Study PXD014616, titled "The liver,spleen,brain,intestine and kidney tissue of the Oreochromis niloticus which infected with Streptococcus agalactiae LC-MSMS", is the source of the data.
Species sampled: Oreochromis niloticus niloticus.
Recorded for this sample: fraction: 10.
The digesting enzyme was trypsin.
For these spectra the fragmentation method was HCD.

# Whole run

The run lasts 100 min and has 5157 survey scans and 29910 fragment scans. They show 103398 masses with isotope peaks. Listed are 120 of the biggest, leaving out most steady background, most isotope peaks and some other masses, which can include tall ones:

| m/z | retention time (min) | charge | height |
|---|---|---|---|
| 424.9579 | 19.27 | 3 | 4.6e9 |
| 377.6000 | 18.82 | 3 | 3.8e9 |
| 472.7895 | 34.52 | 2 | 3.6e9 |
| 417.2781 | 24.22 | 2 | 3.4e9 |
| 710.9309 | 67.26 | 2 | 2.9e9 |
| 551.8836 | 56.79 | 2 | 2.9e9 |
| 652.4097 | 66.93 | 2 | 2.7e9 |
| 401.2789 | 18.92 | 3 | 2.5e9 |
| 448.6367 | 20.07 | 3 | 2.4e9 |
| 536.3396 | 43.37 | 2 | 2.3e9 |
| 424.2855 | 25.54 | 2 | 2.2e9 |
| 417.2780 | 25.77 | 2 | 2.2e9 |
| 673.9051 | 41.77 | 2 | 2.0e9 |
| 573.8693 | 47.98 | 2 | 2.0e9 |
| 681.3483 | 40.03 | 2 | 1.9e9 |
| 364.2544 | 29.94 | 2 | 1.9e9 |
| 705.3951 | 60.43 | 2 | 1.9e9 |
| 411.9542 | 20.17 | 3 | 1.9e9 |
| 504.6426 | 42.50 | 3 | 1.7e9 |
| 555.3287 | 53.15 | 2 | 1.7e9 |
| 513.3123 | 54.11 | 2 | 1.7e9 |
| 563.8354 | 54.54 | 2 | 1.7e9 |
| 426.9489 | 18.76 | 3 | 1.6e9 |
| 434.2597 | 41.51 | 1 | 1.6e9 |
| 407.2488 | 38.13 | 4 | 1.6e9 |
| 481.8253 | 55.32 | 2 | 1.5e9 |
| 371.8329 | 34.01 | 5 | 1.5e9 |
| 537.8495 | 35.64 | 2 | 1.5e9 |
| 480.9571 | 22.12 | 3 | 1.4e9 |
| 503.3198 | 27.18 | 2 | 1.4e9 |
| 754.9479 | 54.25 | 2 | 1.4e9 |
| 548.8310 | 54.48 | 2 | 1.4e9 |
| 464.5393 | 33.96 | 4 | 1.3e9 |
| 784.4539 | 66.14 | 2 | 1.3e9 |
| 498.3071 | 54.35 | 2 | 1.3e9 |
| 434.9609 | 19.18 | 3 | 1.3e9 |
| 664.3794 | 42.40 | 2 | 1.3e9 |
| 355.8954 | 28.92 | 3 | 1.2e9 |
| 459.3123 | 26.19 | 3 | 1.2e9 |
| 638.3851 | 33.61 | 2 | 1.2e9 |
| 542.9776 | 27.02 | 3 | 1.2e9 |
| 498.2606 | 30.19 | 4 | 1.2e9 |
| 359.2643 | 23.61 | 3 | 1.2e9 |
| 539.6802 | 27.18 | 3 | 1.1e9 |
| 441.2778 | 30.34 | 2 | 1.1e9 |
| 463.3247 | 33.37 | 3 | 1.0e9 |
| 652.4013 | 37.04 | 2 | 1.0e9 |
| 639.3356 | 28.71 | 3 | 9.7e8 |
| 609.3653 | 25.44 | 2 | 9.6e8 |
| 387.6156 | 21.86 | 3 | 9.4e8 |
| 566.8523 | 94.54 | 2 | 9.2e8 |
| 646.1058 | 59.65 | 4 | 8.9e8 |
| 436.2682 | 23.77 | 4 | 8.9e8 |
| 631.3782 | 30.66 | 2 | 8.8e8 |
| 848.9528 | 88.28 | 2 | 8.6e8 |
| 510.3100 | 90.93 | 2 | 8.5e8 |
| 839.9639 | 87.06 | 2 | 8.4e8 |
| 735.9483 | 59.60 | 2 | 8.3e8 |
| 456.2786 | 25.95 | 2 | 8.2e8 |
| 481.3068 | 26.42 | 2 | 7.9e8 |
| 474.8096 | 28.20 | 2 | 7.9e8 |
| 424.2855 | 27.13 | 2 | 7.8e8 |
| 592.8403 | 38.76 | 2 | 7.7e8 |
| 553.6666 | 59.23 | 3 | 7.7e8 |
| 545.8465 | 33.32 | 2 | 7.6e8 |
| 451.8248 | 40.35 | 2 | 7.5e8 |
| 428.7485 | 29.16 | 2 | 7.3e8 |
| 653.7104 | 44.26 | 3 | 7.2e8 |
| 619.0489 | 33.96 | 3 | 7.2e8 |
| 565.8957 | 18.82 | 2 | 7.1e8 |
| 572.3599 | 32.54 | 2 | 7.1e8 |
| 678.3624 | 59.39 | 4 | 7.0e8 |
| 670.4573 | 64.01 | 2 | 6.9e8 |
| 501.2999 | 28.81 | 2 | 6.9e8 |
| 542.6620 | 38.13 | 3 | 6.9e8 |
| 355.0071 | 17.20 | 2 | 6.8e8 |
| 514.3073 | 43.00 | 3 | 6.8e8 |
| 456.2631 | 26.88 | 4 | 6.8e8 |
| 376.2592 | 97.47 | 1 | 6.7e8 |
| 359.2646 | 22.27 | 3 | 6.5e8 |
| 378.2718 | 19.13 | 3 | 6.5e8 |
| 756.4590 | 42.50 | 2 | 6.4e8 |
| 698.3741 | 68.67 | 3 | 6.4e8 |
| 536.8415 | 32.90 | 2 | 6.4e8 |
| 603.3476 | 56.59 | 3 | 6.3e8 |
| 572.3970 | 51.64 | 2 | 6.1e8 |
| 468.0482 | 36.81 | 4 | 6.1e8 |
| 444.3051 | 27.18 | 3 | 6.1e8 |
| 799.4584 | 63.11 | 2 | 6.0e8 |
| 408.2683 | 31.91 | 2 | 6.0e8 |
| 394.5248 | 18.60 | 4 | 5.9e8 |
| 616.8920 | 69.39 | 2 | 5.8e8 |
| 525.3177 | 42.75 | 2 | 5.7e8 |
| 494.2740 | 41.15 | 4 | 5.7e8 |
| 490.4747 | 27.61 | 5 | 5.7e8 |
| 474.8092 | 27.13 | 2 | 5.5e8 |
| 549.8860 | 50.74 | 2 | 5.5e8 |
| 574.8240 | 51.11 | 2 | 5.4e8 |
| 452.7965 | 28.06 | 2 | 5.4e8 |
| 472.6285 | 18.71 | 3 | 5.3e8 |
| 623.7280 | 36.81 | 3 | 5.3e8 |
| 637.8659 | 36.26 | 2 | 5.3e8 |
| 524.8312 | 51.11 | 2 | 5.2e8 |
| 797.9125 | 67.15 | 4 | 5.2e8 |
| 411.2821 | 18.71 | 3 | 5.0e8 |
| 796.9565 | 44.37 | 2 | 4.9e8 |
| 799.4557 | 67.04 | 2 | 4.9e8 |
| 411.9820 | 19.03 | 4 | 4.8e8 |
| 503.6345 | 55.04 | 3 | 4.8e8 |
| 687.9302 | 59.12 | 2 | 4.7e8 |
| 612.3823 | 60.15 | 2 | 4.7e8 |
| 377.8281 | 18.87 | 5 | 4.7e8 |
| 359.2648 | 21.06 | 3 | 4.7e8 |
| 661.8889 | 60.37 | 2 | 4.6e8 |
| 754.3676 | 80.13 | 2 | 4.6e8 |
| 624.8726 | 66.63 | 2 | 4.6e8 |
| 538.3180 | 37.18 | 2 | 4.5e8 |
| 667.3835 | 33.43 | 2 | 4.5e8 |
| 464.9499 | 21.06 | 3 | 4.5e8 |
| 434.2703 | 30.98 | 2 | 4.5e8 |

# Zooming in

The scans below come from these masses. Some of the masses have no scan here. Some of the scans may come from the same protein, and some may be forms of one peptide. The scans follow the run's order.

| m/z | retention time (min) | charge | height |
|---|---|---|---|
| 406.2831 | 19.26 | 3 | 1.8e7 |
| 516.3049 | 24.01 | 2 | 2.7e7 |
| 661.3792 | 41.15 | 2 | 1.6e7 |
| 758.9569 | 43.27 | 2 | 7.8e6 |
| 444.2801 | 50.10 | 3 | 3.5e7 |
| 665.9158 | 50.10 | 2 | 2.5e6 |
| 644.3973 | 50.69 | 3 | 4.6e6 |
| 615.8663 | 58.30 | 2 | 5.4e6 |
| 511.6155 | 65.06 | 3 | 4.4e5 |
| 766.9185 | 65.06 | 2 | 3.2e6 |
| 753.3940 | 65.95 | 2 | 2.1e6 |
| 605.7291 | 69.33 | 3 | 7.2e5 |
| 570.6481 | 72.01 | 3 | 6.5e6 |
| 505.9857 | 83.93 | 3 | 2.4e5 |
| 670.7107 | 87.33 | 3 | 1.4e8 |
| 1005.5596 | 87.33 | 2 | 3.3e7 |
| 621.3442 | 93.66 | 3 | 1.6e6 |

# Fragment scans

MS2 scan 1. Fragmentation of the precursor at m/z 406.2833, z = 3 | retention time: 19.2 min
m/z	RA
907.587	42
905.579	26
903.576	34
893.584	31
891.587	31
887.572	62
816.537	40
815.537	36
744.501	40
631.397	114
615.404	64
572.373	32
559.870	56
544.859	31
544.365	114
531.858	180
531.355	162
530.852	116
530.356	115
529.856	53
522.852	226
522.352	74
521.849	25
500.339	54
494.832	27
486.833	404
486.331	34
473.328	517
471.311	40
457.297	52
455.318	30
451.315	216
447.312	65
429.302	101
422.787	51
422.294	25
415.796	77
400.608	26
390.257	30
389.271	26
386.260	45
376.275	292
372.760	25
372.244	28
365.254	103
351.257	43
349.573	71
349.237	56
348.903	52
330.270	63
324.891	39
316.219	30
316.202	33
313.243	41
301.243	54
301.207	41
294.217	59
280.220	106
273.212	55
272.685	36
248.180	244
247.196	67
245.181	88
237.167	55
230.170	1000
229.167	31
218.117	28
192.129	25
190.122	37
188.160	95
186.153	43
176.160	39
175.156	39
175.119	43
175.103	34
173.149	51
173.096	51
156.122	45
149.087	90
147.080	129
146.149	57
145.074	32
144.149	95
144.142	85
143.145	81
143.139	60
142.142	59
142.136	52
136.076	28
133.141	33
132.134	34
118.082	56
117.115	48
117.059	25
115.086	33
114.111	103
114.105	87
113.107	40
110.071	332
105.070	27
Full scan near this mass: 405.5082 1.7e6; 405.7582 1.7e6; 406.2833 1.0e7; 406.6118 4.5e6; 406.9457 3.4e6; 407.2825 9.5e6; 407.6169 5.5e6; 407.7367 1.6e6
Fragment annotation: no assignments
Candidate peptides: no peptide assigned

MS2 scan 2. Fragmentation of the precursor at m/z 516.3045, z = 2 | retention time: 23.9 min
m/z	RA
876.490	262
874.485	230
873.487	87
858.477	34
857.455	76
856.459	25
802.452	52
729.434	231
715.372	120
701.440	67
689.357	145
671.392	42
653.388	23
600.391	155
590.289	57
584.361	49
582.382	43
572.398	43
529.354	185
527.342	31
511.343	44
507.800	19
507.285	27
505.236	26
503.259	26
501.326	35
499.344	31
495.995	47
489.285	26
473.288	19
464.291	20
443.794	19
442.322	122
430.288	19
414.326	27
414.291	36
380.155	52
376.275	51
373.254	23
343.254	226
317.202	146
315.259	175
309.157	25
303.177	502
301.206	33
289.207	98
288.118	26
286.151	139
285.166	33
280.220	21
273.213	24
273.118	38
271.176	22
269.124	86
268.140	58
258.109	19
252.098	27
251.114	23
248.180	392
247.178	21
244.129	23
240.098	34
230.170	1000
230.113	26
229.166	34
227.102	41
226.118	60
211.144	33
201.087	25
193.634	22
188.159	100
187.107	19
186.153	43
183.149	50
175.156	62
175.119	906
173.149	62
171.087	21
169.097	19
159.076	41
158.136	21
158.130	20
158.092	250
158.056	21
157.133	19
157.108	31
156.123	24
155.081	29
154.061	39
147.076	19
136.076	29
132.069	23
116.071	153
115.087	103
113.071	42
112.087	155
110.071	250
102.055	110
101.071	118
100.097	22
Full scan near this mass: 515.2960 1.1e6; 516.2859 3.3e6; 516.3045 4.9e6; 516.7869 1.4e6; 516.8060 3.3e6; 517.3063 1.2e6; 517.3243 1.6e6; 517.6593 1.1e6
Fragment annotation:
175.119 y1 +R
303.177 y2 +Q
503.259 y4 +AE
590.289 y5 +S
689.357 y6 +V
343.254 b1 +[TMT6plex]-I
442.322 b2 +V
529.354 b3 +S
600.391 b4 +A
729.434 b5 +E
157.108 y1-H2O
158.092 y1-NH3
285.166 y2-H2O
286.151 y2-NH3
511.343 b3-H2O
582.382 b4-H2O
315.259 a1
414.326 a2
572.398 a4
701.440 a5
288.118 int. SAE
101.071 immonium Q
102.055 immonium E
112.087 immonium R-NH3
230.170 cleaved tag
Candidate peptides: {"[TMT6plex]-IVSAEQR": "80%", "[TMT6plex]-LVSAEQR": "5%"}
These differ only by I and L, which have the same mass.
Protein: Caveolae associated protein 2b (CAVIN2, I3KMA2)

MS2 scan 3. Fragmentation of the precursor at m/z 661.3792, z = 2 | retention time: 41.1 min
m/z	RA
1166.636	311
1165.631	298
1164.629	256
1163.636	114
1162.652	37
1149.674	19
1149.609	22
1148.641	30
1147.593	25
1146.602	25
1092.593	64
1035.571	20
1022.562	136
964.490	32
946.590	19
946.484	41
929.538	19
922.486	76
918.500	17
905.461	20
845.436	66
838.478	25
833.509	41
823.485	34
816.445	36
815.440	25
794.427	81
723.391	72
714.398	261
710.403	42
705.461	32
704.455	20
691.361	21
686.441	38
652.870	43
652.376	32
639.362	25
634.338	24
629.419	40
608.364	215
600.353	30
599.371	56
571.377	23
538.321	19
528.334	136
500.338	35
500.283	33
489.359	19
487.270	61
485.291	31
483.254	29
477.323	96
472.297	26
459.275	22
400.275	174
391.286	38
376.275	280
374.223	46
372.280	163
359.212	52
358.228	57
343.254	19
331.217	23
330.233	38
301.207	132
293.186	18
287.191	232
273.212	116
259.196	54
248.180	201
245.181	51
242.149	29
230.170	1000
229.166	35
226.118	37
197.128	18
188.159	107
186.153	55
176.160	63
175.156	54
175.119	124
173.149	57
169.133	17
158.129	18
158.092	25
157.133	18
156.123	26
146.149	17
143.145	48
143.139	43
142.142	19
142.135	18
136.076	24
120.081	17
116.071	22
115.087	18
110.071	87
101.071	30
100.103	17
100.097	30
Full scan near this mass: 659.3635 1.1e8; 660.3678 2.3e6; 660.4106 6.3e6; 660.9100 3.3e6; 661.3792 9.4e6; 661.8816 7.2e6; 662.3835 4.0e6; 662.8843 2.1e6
Fragment annotation:
376.275 y1 +K[TMT6plex]
477.323 y2 +T
608.364 y3 +M
723.391 y4 +D
794.427 y5 +A
922.486 y6 +Q
1035.571 y7 +I
287.191 b1 +[TMT6plex]-G
400.275 b2 +I
528.334 b3 +Q
599.371 b4 +A
714.398 b5 +D
845.436 b6 +M
946.484 b7 +T
905.461 y6-NH3
259.196 a1
372.280 a2
500.338 a3
571.377 a4
652.376 parent-H2O++
652.870 parent-NH3++
101.071 immonium Q
230.170 cleaved tag
Candidate peptides: {"[TMT6plex]-GIQADMTK[TMT6plex]": "99%"}
Protein: Caveolae associated protein 2b (CAVIN2, I3KMA2)

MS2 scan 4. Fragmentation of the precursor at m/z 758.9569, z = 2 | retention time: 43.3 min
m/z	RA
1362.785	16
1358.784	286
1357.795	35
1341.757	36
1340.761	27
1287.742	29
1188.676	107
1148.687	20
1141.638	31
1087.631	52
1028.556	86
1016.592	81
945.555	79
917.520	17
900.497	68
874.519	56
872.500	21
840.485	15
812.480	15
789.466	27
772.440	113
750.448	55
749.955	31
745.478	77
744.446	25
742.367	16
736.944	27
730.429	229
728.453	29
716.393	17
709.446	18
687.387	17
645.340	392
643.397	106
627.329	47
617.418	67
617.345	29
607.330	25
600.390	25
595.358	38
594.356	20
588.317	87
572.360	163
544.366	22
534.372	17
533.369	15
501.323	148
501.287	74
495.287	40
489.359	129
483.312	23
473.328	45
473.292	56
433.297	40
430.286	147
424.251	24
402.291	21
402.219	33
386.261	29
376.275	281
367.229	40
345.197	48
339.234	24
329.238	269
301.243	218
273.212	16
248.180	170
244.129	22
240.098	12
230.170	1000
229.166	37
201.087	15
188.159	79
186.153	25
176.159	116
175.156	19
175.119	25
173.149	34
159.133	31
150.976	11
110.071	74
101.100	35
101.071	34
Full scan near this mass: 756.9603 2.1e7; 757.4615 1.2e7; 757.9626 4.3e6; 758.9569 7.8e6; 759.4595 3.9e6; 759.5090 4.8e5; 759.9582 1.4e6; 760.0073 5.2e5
Fragment annotation:
376.275 y1 +K[TMT6plex]
489.359 y2 +L
617.418 y3 +Q
745.478 y4 +Q
874.519 y5 +E
945.555 y6 +A
1016.592 y7 +A
1087.631 y8 +A
1188.676 y9 +T
329.238 b1 +[TMT6plex]-V
430.286 b2 +T
501.323 b3 +A
572.360 b4 +A
643.397 b5 +A
772.440 b6 +E
900.497 b7 +Q
1028.556 b8 +Q
1141.638 b9 +L
600.390 y3-NH3
728.453 y4-NH3
483.312 b3-H2O
301.243 a1
402.291 a2
473.328 a3
544.366 a4
744.446 a6
872.500 a7
749.955 parent-H2O++
750.448 parent-NH3++
201.087 int. AE
244.129 int. TAA
101.071 immonium Q
230.170 cleaved tag
Candidate peptides: {"[TMT6plex]-VTAAAEQQLK[TMT6plex]": "99%"}
Protein: Alanine--glyoxylate aminotransferase 2, mitochondrial (AGXT2, I3JLI5)

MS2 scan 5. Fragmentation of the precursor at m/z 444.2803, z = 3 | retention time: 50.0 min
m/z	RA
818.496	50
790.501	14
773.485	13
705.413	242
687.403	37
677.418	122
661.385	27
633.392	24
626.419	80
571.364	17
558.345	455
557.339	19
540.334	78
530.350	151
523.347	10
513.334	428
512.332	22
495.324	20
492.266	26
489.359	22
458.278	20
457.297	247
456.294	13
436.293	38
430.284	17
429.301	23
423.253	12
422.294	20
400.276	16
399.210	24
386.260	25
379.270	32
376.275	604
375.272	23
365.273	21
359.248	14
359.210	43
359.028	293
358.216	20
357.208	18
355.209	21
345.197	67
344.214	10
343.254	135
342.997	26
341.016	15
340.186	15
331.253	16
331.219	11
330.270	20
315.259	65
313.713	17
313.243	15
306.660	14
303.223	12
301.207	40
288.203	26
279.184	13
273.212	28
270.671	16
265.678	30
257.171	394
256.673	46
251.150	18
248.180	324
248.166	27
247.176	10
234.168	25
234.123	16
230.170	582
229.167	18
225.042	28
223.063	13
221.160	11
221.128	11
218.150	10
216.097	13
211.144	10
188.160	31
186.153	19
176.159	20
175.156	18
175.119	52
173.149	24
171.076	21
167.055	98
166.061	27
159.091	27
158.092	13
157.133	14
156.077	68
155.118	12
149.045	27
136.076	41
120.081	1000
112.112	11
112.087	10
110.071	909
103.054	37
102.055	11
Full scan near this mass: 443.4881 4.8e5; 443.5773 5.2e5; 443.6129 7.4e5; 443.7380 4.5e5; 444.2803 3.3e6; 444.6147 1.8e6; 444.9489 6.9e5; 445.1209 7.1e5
Fragment annotation:
376.275 y1 +K[TMT6plex]
513.334 y2 +H
257.171 y2++
626.419 y3 +I
313.713 y3++
773.485 y4 +F
343.254 b1 +[TMT6plex]-I
457.297 b2 +N
558.345 b3 +T
705.413 b4 +F
818.496 b5 +I
359.248 y1-NH3
495.324 y2-H2O
540.334 b3-H2O
687.403 b4-H2O
315.259 a1
429.301 a2
530.350 a3
677.418 a4
790.501 a5
216.097 int. NT
251.150 int. IH
110.071 immonium H
120.081 immonium F
230.170 cleaved tag
Candidate peptides: {"[TMT6plex]-INTFIHK[TMT6plex]": "90%", "[TMT6plex]-LNTFLHK[TMT6plex]": "5%"}
These differ only by I and L, which have the same mass.
Protein: Apolipoprotein Eb (apoeb, I3KGU8)

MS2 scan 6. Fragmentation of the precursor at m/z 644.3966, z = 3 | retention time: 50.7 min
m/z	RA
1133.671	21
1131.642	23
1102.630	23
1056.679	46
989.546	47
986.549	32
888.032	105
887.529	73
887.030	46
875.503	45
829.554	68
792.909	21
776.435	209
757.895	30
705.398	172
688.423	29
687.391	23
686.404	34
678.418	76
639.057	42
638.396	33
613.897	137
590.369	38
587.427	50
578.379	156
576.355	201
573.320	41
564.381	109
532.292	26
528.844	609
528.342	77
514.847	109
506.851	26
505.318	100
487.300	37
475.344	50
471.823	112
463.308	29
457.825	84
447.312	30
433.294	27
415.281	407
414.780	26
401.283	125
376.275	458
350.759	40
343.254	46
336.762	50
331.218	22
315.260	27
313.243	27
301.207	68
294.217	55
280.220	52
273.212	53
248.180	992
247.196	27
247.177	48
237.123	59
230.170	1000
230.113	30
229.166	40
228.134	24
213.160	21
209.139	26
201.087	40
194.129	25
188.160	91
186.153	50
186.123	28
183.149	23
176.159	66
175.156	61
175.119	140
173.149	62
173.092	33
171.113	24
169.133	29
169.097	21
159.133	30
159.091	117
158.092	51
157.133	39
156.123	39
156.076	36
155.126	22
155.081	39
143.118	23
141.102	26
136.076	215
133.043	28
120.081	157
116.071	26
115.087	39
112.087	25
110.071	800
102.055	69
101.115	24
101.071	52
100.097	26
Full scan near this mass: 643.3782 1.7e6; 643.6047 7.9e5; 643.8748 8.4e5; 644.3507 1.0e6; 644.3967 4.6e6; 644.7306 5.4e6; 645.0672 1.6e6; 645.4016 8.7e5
Fragment annotation:
376.275 y1 +K[TMT6plex]
505.318 y2 +E
576.355 y3 +A
705.398 y4 +E
776.435 y5 +A
875.503 y6 +V
989.546 y7 +N
1102.630 y8 +I
587.427 b1 +[TMT6plex]-K[TMT6plex]
294.217 b1++
350.759 b2++ +L
829.554 b3 +E
415.281 b3++
471.823 b4++ +I
1056.679 b5 +N
528.844 b5++
578.379 b6++ +V
613.897 b7++ +A
678.418 b8++ +E
687.391 y4-H2O
463.308 b4-NH3++
638.396 parent-H2O+++
102.055 immonium E
230.170 cleaved tag
Candidate peptides: {"[TMT6plex]-K[TMT6plex]LEINVAEAEK[TMT6plex]": "99%"}
Protein: Sorting nexin 4 (SNX4, A0A669F8Y5)

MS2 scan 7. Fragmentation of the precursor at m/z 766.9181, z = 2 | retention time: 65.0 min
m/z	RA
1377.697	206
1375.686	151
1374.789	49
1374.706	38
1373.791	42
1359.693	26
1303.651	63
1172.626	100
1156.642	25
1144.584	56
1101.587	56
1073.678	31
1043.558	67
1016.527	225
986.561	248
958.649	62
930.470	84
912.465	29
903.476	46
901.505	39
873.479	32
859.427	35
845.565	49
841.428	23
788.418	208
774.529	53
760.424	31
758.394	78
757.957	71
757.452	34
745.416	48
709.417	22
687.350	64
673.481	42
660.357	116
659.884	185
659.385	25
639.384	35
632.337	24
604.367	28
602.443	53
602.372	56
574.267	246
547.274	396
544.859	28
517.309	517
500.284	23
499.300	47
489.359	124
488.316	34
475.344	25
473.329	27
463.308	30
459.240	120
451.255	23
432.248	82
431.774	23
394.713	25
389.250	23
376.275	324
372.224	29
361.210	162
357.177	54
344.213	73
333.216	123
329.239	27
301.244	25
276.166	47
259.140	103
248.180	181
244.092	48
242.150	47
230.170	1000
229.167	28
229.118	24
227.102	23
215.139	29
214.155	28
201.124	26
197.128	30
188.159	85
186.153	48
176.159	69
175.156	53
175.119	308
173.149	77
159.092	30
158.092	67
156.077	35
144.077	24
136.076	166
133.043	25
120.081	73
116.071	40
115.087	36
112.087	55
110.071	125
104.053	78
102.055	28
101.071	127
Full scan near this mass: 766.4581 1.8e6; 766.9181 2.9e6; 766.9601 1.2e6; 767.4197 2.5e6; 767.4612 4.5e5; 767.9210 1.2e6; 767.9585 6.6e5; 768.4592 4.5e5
Fragment annotation:
175.119 y1 +R
276.166 y2 +T
389.250 y3 +L
517.309 y4 +Q
632.337 y5 +D
745.416 y6 +I
873.479 y7 +Q
986.561 y8 +L
1101.587 y9 +D
1172.626 y10 +A
361.210 b1 +[TMT6plex]-M
432.248 b2 +A
547.274 b3 +D
660.357 b4 +L
788.418 b5 +Q
901.505 b6 +I
1016.527 b7 +D
1144.584 b8 +Q
158.092 y1-NH3
259.140 y2-NH3
372.224 y3-NH3
499.300 y4-H2O
500.284 y4-NH3
333.216 a1
760.424 a5
357.177 int. DLQ
101.071 immonium Q
104.053 immonium M
112.087 immonium R-NH3
230.170 cleaved tag
Candidate peptides: {"[TMT6plex]-MADLQIDQLTR": "99%"}
Protein: Prefoldin subunit 1 (pfdn1, I3KMU0)
Further peaks fit a co-eluting peptide: [TMT6plex]-NDDLATAILK[TMT6plex] [z=2] - y1 376.275, b2 459.240, y2 489.359, b3 574.267, y3 602.443, y4 673.481, b4 687.350, y5 774.529, y6 845.565, b7 930.470, y7 958.649, b8 1043.558, y8 1073.678, b9 1156.642

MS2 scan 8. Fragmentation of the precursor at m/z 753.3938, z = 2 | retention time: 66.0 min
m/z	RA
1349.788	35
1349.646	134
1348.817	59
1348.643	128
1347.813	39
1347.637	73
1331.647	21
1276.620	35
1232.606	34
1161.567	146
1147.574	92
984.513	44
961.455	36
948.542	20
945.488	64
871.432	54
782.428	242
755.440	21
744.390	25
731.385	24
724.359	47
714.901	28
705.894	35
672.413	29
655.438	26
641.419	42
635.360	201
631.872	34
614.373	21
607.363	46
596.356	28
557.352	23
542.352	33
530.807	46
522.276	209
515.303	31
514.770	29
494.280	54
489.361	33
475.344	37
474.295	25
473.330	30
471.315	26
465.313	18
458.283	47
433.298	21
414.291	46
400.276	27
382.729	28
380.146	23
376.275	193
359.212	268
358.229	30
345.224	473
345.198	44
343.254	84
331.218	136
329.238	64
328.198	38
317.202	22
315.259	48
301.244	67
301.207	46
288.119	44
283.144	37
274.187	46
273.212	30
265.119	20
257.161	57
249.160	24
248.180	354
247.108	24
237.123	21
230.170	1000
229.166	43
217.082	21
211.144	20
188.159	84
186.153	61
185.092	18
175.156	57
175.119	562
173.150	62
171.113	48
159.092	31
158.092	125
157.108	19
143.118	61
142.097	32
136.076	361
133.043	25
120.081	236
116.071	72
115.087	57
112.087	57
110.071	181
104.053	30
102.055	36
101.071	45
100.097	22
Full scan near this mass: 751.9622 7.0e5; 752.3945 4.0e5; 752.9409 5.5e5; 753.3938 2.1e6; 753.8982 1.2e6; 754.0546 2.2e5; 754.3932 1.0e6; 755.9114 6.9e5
Fragment annotation:
175.119 y1 +R
274.187 y2 +V
345.224 y3 +A
724.359 y6 +YTD
871.432 y7 +F
984.513 y8 +L
1147.574 y9 +Y
359.212 b1 +[TMT6plex]-E
522.276 b2 +Y
635.360 b3 +L
782.428 b4 +F
945.488 b5 +Y
1161.567 b7 +TD
1232.606 b8 +A
157.108 y1-H2O
158.092 y1-NH3
257.161 y2-NH3
328.198 y3-NH3
331.218 a1
494.280 a2
607.363 a3
744.390 parent-H2O++
143.118 int. AV-CO
171.113 int. AV
217.082 int. TD
237.123 int. YT-CO
247.108 int. YT-H2O
265.119 int. YT
288.119 int. TDA
380.146 int. YTD
102.055 immonium E
112.087 immonium R-NH3
120.081 immonium F
136.076 immonium Y
230.170 cleaved tag
Candidate peptides: {"[TMT6plex]-EYLFYTDAVR": "99%"}
Protein: Sorting nexin 4 (SNX4, A0A669F8Y5)

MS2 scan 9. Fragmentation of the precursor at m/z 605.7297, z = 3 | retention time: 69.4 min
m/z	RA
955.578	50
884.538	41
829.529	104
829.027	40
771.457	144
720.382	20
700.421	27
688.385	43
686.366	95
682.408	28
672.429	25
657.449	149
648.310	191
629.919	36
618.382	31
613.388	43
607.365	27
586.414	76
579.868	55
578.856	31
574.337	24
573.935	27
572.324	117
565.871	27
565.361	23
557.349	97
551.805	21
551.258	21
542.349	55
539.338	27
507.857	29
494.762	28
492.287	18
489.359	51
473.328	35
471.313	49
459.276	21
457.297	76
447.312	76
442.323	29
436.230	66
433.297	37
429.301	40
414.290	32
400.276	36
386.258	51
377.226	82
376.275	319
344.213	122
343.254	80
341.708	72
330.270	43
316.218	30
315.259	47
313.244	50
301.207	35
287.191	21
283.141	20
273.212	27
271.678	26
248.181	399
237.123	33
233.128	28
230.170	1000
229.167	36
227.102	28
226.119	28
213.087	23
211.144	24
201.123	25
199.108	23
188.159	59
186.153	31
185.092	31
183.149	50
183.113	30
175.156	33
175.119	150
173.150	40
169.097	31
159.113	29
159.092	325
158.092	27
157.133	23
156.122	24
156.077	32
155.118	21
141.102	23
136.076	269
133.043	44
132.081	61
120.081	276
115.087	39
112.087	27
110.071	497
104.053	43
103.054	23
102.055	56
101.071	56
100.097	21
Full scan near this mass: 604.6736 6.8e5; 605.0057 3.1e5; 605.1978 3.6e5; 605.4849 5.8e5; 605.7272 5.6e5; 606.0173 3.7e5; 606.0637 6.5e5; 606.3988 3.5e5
Fragment annotation:
376.275 y1 +K[TMT6plex]
447.312 y2 +A
657.449 y4 +PL
507.857 y5++ +K[TMT6plex]
629.919 y7++ +MI
343.254 b1 +[TMT6plex]-L
442.323 b2 +V
557.349 b3 +D
688.385 b4 +M
579.868 b6++ +IK[TMT6plex]
429.301 y2-H2O
539.338 b3-H2O
315.259 a1
104.053 immonium M
230.170 cleaved tag
Candidate peptides: {"[TMT6plex]-LVDMIK[TMT6plex]PLAK[TMT6plex]": "90%"}
Protein: Trifunctional purine biosynthetic protein adenosine-3 (GART, I3J0F6)

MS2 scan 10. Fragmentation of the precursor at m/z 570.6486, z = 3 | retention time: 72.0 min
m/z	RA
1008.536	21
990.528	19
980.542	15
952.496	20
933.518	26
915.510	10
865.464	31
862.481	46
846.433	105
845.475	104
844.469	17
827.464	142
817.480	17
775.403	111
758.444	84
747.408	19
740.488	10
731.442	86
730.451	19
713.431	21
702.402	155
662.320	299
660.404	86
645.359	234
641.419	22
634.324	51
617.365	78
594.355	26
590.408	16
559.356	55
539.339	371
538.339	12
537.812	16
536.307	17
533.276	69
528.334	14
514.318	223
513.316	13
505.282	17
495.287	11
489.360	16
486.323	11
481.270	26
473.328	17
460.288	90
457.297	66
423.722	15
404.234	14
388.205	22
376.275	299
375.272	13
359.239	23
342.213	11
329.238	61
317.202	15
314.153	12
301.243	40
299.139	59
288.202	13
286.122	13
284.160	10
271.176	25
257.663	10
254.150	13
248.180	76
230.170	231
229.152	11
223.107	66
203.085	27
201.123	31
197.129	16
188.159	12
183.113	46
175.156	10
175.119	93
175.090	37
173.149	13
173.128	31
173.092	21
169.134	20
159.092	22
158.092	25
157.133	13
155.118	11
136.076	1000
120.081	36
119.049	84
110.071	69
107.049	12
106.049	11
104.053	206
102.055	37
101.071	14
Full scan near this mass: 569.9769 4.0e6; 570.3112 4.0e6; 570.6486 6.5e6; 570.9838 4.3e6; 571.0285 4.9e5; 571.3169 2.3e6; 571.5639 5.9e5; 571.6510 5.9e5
Fragment annotation:
376.275 y1 +K[TMT6plex]
539.339 y2 +Y
702.402 y3 +Y
865.464 y4 +Y
952.496 y5 +S
329.238 b1 +[TMT6plex]-V
457.297 b2 +Q
514.318 b3 +G
645.359 b4 +M
758.444 b5 +L
845.475 b6 +S
1008.536 b7 +Y
827.464 b6-H2O
990.528 b7-H2O
301.243 a1
486.323 a3
617.365 a4
730.451 a5
817.480 a6
980.542 a7
173.128 int. LS-CO
183.113 int. LS-H2O
201.123 int. LS
101.071 immonium Q
104.053 immonium M
136.076 immonium Y
230.170 cleaved tag
Candidate peptides: {"[TMT6plex]-VQGMLSYYYK[TMT6plex]": "99%"}
Protein: Arachidonate 12-lipoxygenase, 12R-type (LOC100706043, A0A669FCD5)

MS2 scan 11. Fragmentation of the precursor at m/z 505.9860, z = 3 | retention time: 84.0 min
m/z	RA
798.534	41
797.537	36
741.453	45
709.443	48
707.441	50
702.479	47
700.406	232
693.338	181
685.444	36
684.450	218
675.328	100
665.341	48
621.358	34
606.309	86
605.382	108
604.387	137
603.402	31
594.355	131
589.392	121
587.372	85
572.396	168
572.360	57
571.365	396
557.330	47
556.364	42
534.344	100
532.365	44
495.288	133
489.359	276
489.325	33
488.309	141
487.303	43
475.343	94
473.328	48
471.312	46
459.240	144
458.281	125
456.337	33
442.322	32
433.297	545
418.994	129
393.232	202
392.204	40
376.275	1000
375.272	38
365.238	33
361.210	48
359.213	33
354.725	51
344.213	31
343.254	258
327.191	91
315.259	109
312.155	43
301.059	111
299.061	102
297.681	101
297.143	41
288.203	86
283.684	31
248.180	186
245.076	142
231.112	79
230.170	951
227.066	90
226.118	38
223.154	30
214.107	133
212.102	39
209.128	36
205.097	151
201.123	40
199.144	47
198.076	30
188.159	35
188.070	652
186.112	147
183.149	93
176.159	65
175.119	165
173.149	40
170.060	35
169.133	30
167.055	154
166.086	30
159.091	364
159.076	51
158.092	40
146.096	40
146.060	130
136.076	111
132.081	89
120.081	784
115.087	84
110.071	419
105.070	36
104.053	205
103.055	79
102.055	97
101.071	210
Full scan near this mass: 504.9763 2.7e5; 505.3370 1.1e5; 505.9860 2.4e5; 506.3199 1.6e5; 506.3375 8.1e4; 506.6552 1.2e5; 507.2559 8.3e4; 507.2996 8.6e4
Fragment annotation: no assignments
Candidate peptides: unidentified
A peptide near this m/z would explain some peaks: [TMT6plex]-HGAVIMAAVGK[TMT6plex] [z=3] - y1 376.275, y2 433.297, b3 495.288, y3 532.365, b4 594.355, y4 603.402, b5 707.441

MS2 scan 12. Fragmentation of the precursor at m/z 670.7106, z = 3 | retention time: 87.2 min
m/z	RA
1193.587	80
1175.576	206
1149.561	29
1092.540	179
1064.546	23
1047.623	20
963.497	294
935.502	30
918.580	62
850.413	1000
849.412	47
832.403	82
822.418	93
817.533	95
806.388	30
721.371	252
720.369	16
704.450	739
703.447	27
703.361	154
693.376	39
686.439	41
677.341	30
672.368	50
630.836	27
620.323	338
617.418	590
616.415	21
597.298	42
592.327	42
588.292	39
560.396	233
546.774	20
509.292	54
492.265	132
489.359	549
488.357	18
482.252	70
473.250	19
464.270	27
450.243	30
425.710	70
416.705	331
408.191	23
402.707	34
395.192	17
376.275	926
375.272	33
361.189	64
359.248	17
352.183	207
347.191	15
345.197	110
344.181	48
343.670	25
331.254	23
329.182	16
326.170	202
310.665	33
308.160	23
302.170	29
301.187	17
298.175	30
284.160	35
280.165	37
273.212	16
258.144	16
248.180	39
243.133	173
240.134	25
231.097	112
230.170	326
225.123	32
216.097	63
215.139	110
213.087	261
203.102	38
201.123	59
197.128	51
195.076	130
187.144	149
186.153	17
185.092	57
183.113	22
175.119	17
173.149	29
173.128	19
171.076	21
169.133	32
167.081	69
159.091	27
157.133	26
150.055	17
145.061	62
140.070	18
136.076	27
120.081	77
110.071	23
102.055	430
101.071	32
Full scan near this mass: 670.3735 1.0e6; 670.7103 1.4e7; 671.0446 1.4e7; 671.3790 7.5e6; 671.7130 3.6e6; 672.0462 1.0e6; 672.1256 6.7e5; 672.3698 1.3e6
Fragment annotation:
376.275 y1 +K[TMT6plex]
489.359 y2 +I
560.396 y3 +A
617.418 y4 +G
704.450 y5 +S
817.533 y6 +L
918.580 y7 +T
1047.623 y8 +E
345.197 b1 +[TMT6plex]-D
492.265 b2 +F
620.323 b3 +Q
721.371 b4 +T
850.413 b5 +E
963.497 b6 +L
1092.540 b7 +E
1193.587 b8 +T
359.248 y1-NH3
686.439 y5-H2O
703.361 b4-H2O
832.403 b5-H2O
1175.576 b8-H2O
464.270 a2
592.327 a3
693.376 a4
822.418 a5
935.502 a6
1064.546 a7
145.061 int. SG
173.128 int. LS-CO
183.113 int. LS-H2O
187.144 int. TL-CO
197.128 int. TL-H2O
201.123 int. LS
203.102 int. TE-CO
213.087 int. TE-H2O
215.139 int. TL
216.097 int. SGA
225.123 int. EL-H2O
231.097 int. TE
240.134 int. LSG-H2O
243.133 int. EL
258.144 int. LSG
284.160 int. TLS-H2O
302.170 int. TLS
326.170 int. TEL-H2O
329.182 int. LSGA
344.181 int. TEL
101.071 immonium Q
102.055 immonium E
120.081 immonium F
230.170 cleaved tag
Candidate peptides: {"[TMT6plex]-DFQTELETLSGAIK[TMT6plex]": "99%"}
Protein: Arachidonate 12-lipoxygenase, 12R-type (LOC100706043, A0A669FCD5)

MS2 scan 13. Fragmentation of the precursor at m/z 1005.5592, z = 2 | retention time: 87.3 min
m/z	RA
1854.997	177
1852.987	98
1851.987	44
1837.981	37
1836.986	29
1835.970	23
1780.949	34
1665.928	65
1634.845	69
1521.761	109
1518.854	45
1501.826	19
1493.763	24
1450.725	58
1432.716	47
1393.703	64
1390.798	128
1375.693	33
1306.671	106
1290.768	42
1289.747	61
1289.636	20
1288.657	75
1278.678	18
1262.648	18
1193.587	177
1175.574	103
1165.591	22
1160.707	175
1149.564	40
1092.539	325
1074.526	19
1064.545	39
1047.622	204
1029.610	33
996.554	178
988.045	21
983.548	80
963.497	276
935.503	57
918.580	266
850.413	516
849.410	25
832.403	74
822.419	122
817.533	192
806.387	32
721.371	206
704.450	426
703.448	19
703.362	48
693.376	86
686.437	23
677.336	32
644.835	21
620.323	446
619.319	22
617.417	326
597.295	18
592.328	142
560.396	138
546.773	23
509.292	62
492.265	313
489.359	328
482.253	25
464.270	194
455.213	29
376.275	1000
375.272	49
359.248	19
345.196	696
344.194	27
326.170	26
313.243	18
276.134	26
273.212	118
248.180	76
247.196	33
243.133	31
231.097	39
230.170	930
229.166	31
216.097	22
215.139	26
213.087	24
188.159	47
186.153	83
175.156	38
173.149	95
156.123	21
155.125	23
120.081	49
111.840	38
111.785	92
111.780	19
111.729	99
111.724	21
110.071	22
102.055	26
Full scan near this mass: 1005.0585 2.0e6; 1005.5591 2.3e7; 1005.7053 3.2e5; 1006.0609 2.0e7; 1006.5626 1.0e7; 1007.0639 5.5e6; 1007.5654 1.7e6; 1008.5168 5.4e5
Same neutral mass as scan 12, at another charge and at about the same time. Shared peaks include that scan's y1, y2, y3, y4, y5, y6, y7 and y8.
Fragment annotation:
376.275 y1 +K[TMT6plex]
489.359 y2 +I
560.396 y3 +A
617.417 y4 +G
704.450 y5 +S
817.533 y6 +L
918.580 y7 +T
1047.622 y8 +E
1160.707 y9 +L
1289.747 y10 +E
1390.798 y11 +T
1518.854 y12 +Q
1665.928 y13 +F
345.196 b1 +[TMT6plex]-D
492.265 b2 +F
620.323 b3 +Q
721.371 b4 +T
850.413 b5 +E
963.497 b6 +L
1092.539 b7 +E
1193.587 b8 +T
1306.671 b9 +L
1393.703 b10 +S
1450.725 b11 +G
1521.761 b12 +A
1634.845 b13 +I
359.248 y1-NH3
686.437 y5-H2O
1029.610 y8-H2O
1501.826 y12-NH3
703.362 b4-H2O
832.403 b5-H2O
1074.526 b7-H2O
1175.574 b8-H2O
1288.657 b9-H2O
1289.636 b9-NH3
1375.693 b10-H2O
1432.716 b11-H2O
464.270 a2
592.328 a3
693.376 a4
822.419 a5
935.503 a6
1064.545 a7
1165.591 a8
1278.678 a9
1493.763 a12
996.554 parent-H2O++
213.087 int. TE-H2O
215.139 int. TL
216.097 int. SGA
231.097 int. TE
243.133 int. EL
276.134 int. FQ
102.055 immonium E
120.081 immonium F
230.170 cleaved tag
Candidate peptides: {"[TMT6plex]-DFQTELETLSGAIK[TMT6plex]": "99%"}
Protein: Arachidonate 12-lipoxygenase, 12R-type (LOC100706043, A0A669FCD5)

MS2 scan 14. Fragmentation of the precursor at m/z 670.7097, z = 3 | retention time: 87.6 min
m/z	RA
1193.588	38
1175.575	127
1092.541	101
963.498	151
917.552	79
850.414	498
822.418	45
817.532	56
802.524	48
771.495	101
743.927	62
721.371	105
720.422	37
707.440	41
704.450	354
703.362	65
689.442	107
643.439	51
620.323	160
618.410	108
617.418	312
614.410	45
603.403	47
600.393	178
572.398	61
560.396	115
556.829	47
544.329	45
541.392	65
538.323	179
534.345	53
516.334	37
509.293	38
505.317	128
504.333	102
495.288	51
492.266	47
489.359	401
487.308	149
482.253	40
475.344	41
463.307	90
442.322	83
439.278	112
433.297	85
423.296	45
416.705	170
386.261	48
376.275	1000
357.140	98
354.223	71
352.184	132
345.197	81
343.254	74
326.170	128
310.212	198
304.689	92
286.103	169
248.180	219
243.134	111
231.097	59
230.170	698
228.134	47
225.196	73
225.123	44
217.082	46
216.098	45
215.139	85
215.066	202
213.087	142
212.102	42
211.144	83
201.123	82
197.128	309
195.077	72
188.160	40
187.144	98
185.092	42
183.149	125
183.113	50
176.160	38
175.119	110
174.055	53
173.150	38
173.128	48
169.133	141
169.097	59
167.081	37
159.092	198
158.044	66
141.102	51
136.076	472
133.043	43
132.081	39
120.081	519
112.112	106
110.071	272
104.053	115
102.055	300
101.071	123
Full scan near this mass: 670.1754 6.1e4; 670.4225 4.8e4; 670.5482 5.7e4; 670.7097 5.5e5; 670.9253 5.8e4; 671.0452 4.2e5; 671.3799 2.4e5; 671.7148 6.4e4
The same precursor as scan 12 and at about the same time. The peaks in common include that scan's b7, b8, y1, y2, y3, y4, y5 and y6.
Fragment annotation:
376.275 y1 +K[TMT6plex]
489.359 y2 +I
560.396 y3 +A
617.418 y4 +G
704.450 y5 +S
817.532 y6 +L
345.197 b1 +[TMT6plex]-D
492.266 b2 +F
620.323 b3 +Q
721.371 b4 +T
850.414 b5 +E
963.498 b6 +L
1092.541 b7 +E
1193.588 b8 +T
600.393 y4-NH3
703.362 b4-H2O
1175.575 b8-H2O
822.418 a5
216.098 int. SGA
101.071 immonium Q
102.055 immonium E
120.081 immonium F
230.170 cleaved tag
Candidate peptides: {"[TMT6plex]-DFQTELETLSGAIK[TMT6plex]": "99%"}
Protein: Arachidonate 12-lipoxygenase, 12R-type (LOC100706043, A0A669FCD5)

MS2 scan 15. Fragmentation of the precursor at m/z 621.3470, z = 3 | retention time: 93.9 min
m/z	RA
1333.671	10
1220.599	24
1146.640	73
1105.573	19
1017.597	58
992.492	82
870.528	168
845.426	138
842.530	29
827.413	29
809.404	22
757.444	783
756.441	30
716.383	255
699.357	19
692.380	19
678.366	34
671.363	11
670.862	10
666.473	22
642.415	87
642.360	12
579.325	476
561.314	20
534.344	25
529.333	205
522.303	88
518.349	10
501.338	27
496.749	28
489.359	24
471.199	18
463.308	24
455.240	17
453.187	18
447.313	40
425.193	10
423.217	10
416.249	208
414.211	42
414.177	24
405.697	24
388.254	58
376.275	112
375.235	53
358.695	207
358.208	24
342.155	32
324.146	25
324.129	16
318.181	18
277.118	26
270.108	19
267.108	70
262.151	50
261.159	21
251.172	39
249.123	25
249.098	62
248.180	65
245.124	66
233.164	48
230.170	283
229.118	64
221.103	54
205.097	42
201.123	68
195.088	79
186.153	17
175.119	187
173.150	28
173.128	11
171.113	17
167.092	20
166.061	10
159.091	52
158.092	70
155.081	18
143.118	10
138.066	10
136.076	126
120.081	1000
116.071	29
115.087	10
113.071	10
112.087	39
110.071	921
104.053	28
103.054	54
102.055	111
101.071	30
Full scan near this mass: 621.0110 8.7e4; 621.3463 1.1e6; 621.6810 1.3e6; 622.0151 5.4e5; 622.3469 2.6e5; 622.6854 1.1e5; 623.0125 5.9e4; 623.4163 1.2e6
Fragment annotation:
175.119 y1 +R
262.151 y2 +S
375.235 y3 +L
522.303 y4 +F
579.325 y5 +G
716.383 y6 +H
358.695 y6++
845.426 y7 +E
423.217 y7++
992.492 y8 +F
496.749 y8++
1105.573 y9 +I
1220.599 y10 +D
416.249 b1 +[TMT6plex]-W
529.333 b2 +I
642.415 b3 +L
757.444 b4 +D
870.528 b5 +I
1017.597 b6 +F
1146.640 b7 +E
670.862 b9++ +HG
158.092 y1-NH3
245.124 y2-NH3
358.208 y3-NH3
561.314 y5-H2O
699.357 y6-NH3
827.413 y7-H2O
414.211 y7-H2O++
388.254 a1
501.338 a2
842.530 a5
167.092 int. HG-CO
173.128 int. LS-CO
195.088 int. HG
201.123 int. LS
205.097 int. GF
229.118 int. LD
233.164 int. IF-CO
249.098 int. EH-H2O
249.123 int. FE-CO
261.159 int. IF
267.108 int. EH
277.118 int. FE
318.181 int. GFL
324.129 int. EHG
342.155 int. HGF
414.177 int. FEH
455.240 int. HGFL
471.199 int. FEHG
102.055 immonium E
110.071 immonium H
112.087 immonium R-NH3
120.081 immonium F
159.091 immonium W
230.170 cleaved tag
671.363 b9++ isotope
Candidate peptides: {"[TMT6plex]-WILDIFEHGFLSR": "90%"}
Protein: Arachidonate 12-lipoxygenase, 12R-type (LOC100706043, A0A669FCD5)

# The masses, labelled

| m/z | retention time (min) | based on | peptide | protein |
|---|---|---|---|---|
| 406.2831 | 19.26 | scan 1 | unknown | - |
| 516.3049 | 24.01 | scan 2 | [TMT6plex]-IVSAEQR (I or L uncertain) | CAVIN2 |
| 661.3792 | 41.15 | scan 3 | [TMT6plex]-GIQADMTK[TMT6plex] | CAVIN2 |
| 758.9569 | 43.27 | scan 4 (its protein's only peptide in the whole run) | [TMT6plex]-VTAAAEQQLK[TMT6plex] | AGXT2 (rests on one peptide) |
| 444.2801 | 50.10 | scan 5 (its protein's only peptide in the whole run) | [TMT6plex]-INTFIHK[TMT6plex] | apoeb (rests on one peptide) |
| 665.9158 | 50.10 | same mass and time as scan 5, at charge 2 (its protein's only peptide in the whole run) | [TMT6plex]-INTFIHK[TMT6plex] | apoeb (rests on one peptide) |
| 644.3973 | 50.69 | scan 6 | [TMT6plex]-K[TMT6plex]LEINVAEAEK[TMT6plex] | SNX4 |
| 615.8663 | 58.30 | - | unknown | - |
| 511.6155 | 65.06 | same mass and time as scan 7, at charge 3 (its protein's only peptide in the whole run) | [TMT6plex]-MADLQIDQLTR | pfdn1 (rests on one peptide) |
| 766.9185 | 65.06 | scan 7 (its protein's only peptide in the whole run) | [TMT6plex]-MADLQIDQLTR | pfdn1 (rests on one peptide) |
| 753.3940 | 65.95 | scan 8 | [TMT6plex]-EYLFYTDAVR | SNX4 |
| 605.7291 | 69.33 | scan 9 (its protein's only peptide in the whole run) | [TMT6plex]-LVDMIK[TMT6plex]PLAK[TMT6plex] | GART (rests on one peptide) |
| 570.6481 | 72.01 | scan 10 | [TMT6plex]-VQGMLSYYYK[TMT6plex] | Arachidonate 12-lipoxygenase, 12R-type (A0A669FCD5) |
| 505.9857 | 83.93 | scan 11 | unknown | - |
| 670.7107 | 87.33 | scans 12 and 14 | [TMT6plex]-DFQTELETLSGAIK[TMT6plex] | Arachidonate 12-lipoxygenase, 12R-type (A0A669FCD5) |
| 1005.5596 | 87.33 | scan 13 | [TMT6plex]-DFQTELETLSGAIK[TMT6plex] | Arachidonate 12-lipoxygenase, 12R-type (A0A669FCD5) |
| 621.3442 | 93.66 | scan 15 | [TMT6plex]-WILDIFEHGFLSR | Arachidonate 12-lipoxygenase, 12R-type (A0A669FCD5) |

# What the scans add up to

- Scans 2 and 3: 2 peptides of Caveolae associated protein 2b (CAVIN2, I3KMA2). These scans cover residues 95-102 and 277-283 of its 318 residues.
- Scans 6 and 8: 2 peptides of Sorting nexin 4 (SNX4, A0A669F8Y5). These scans cover residues 89-99 and 338-347 of its 482 residues.
- Scans 10, 12, 13, 14 and 15: 3 peptides of Arachidonate 12-lipoxygenase, 12R-type (LOC100706043, A0A669FCD5). These scans cover residues 482-491, 505-517 and 633-646 of its 670 residues.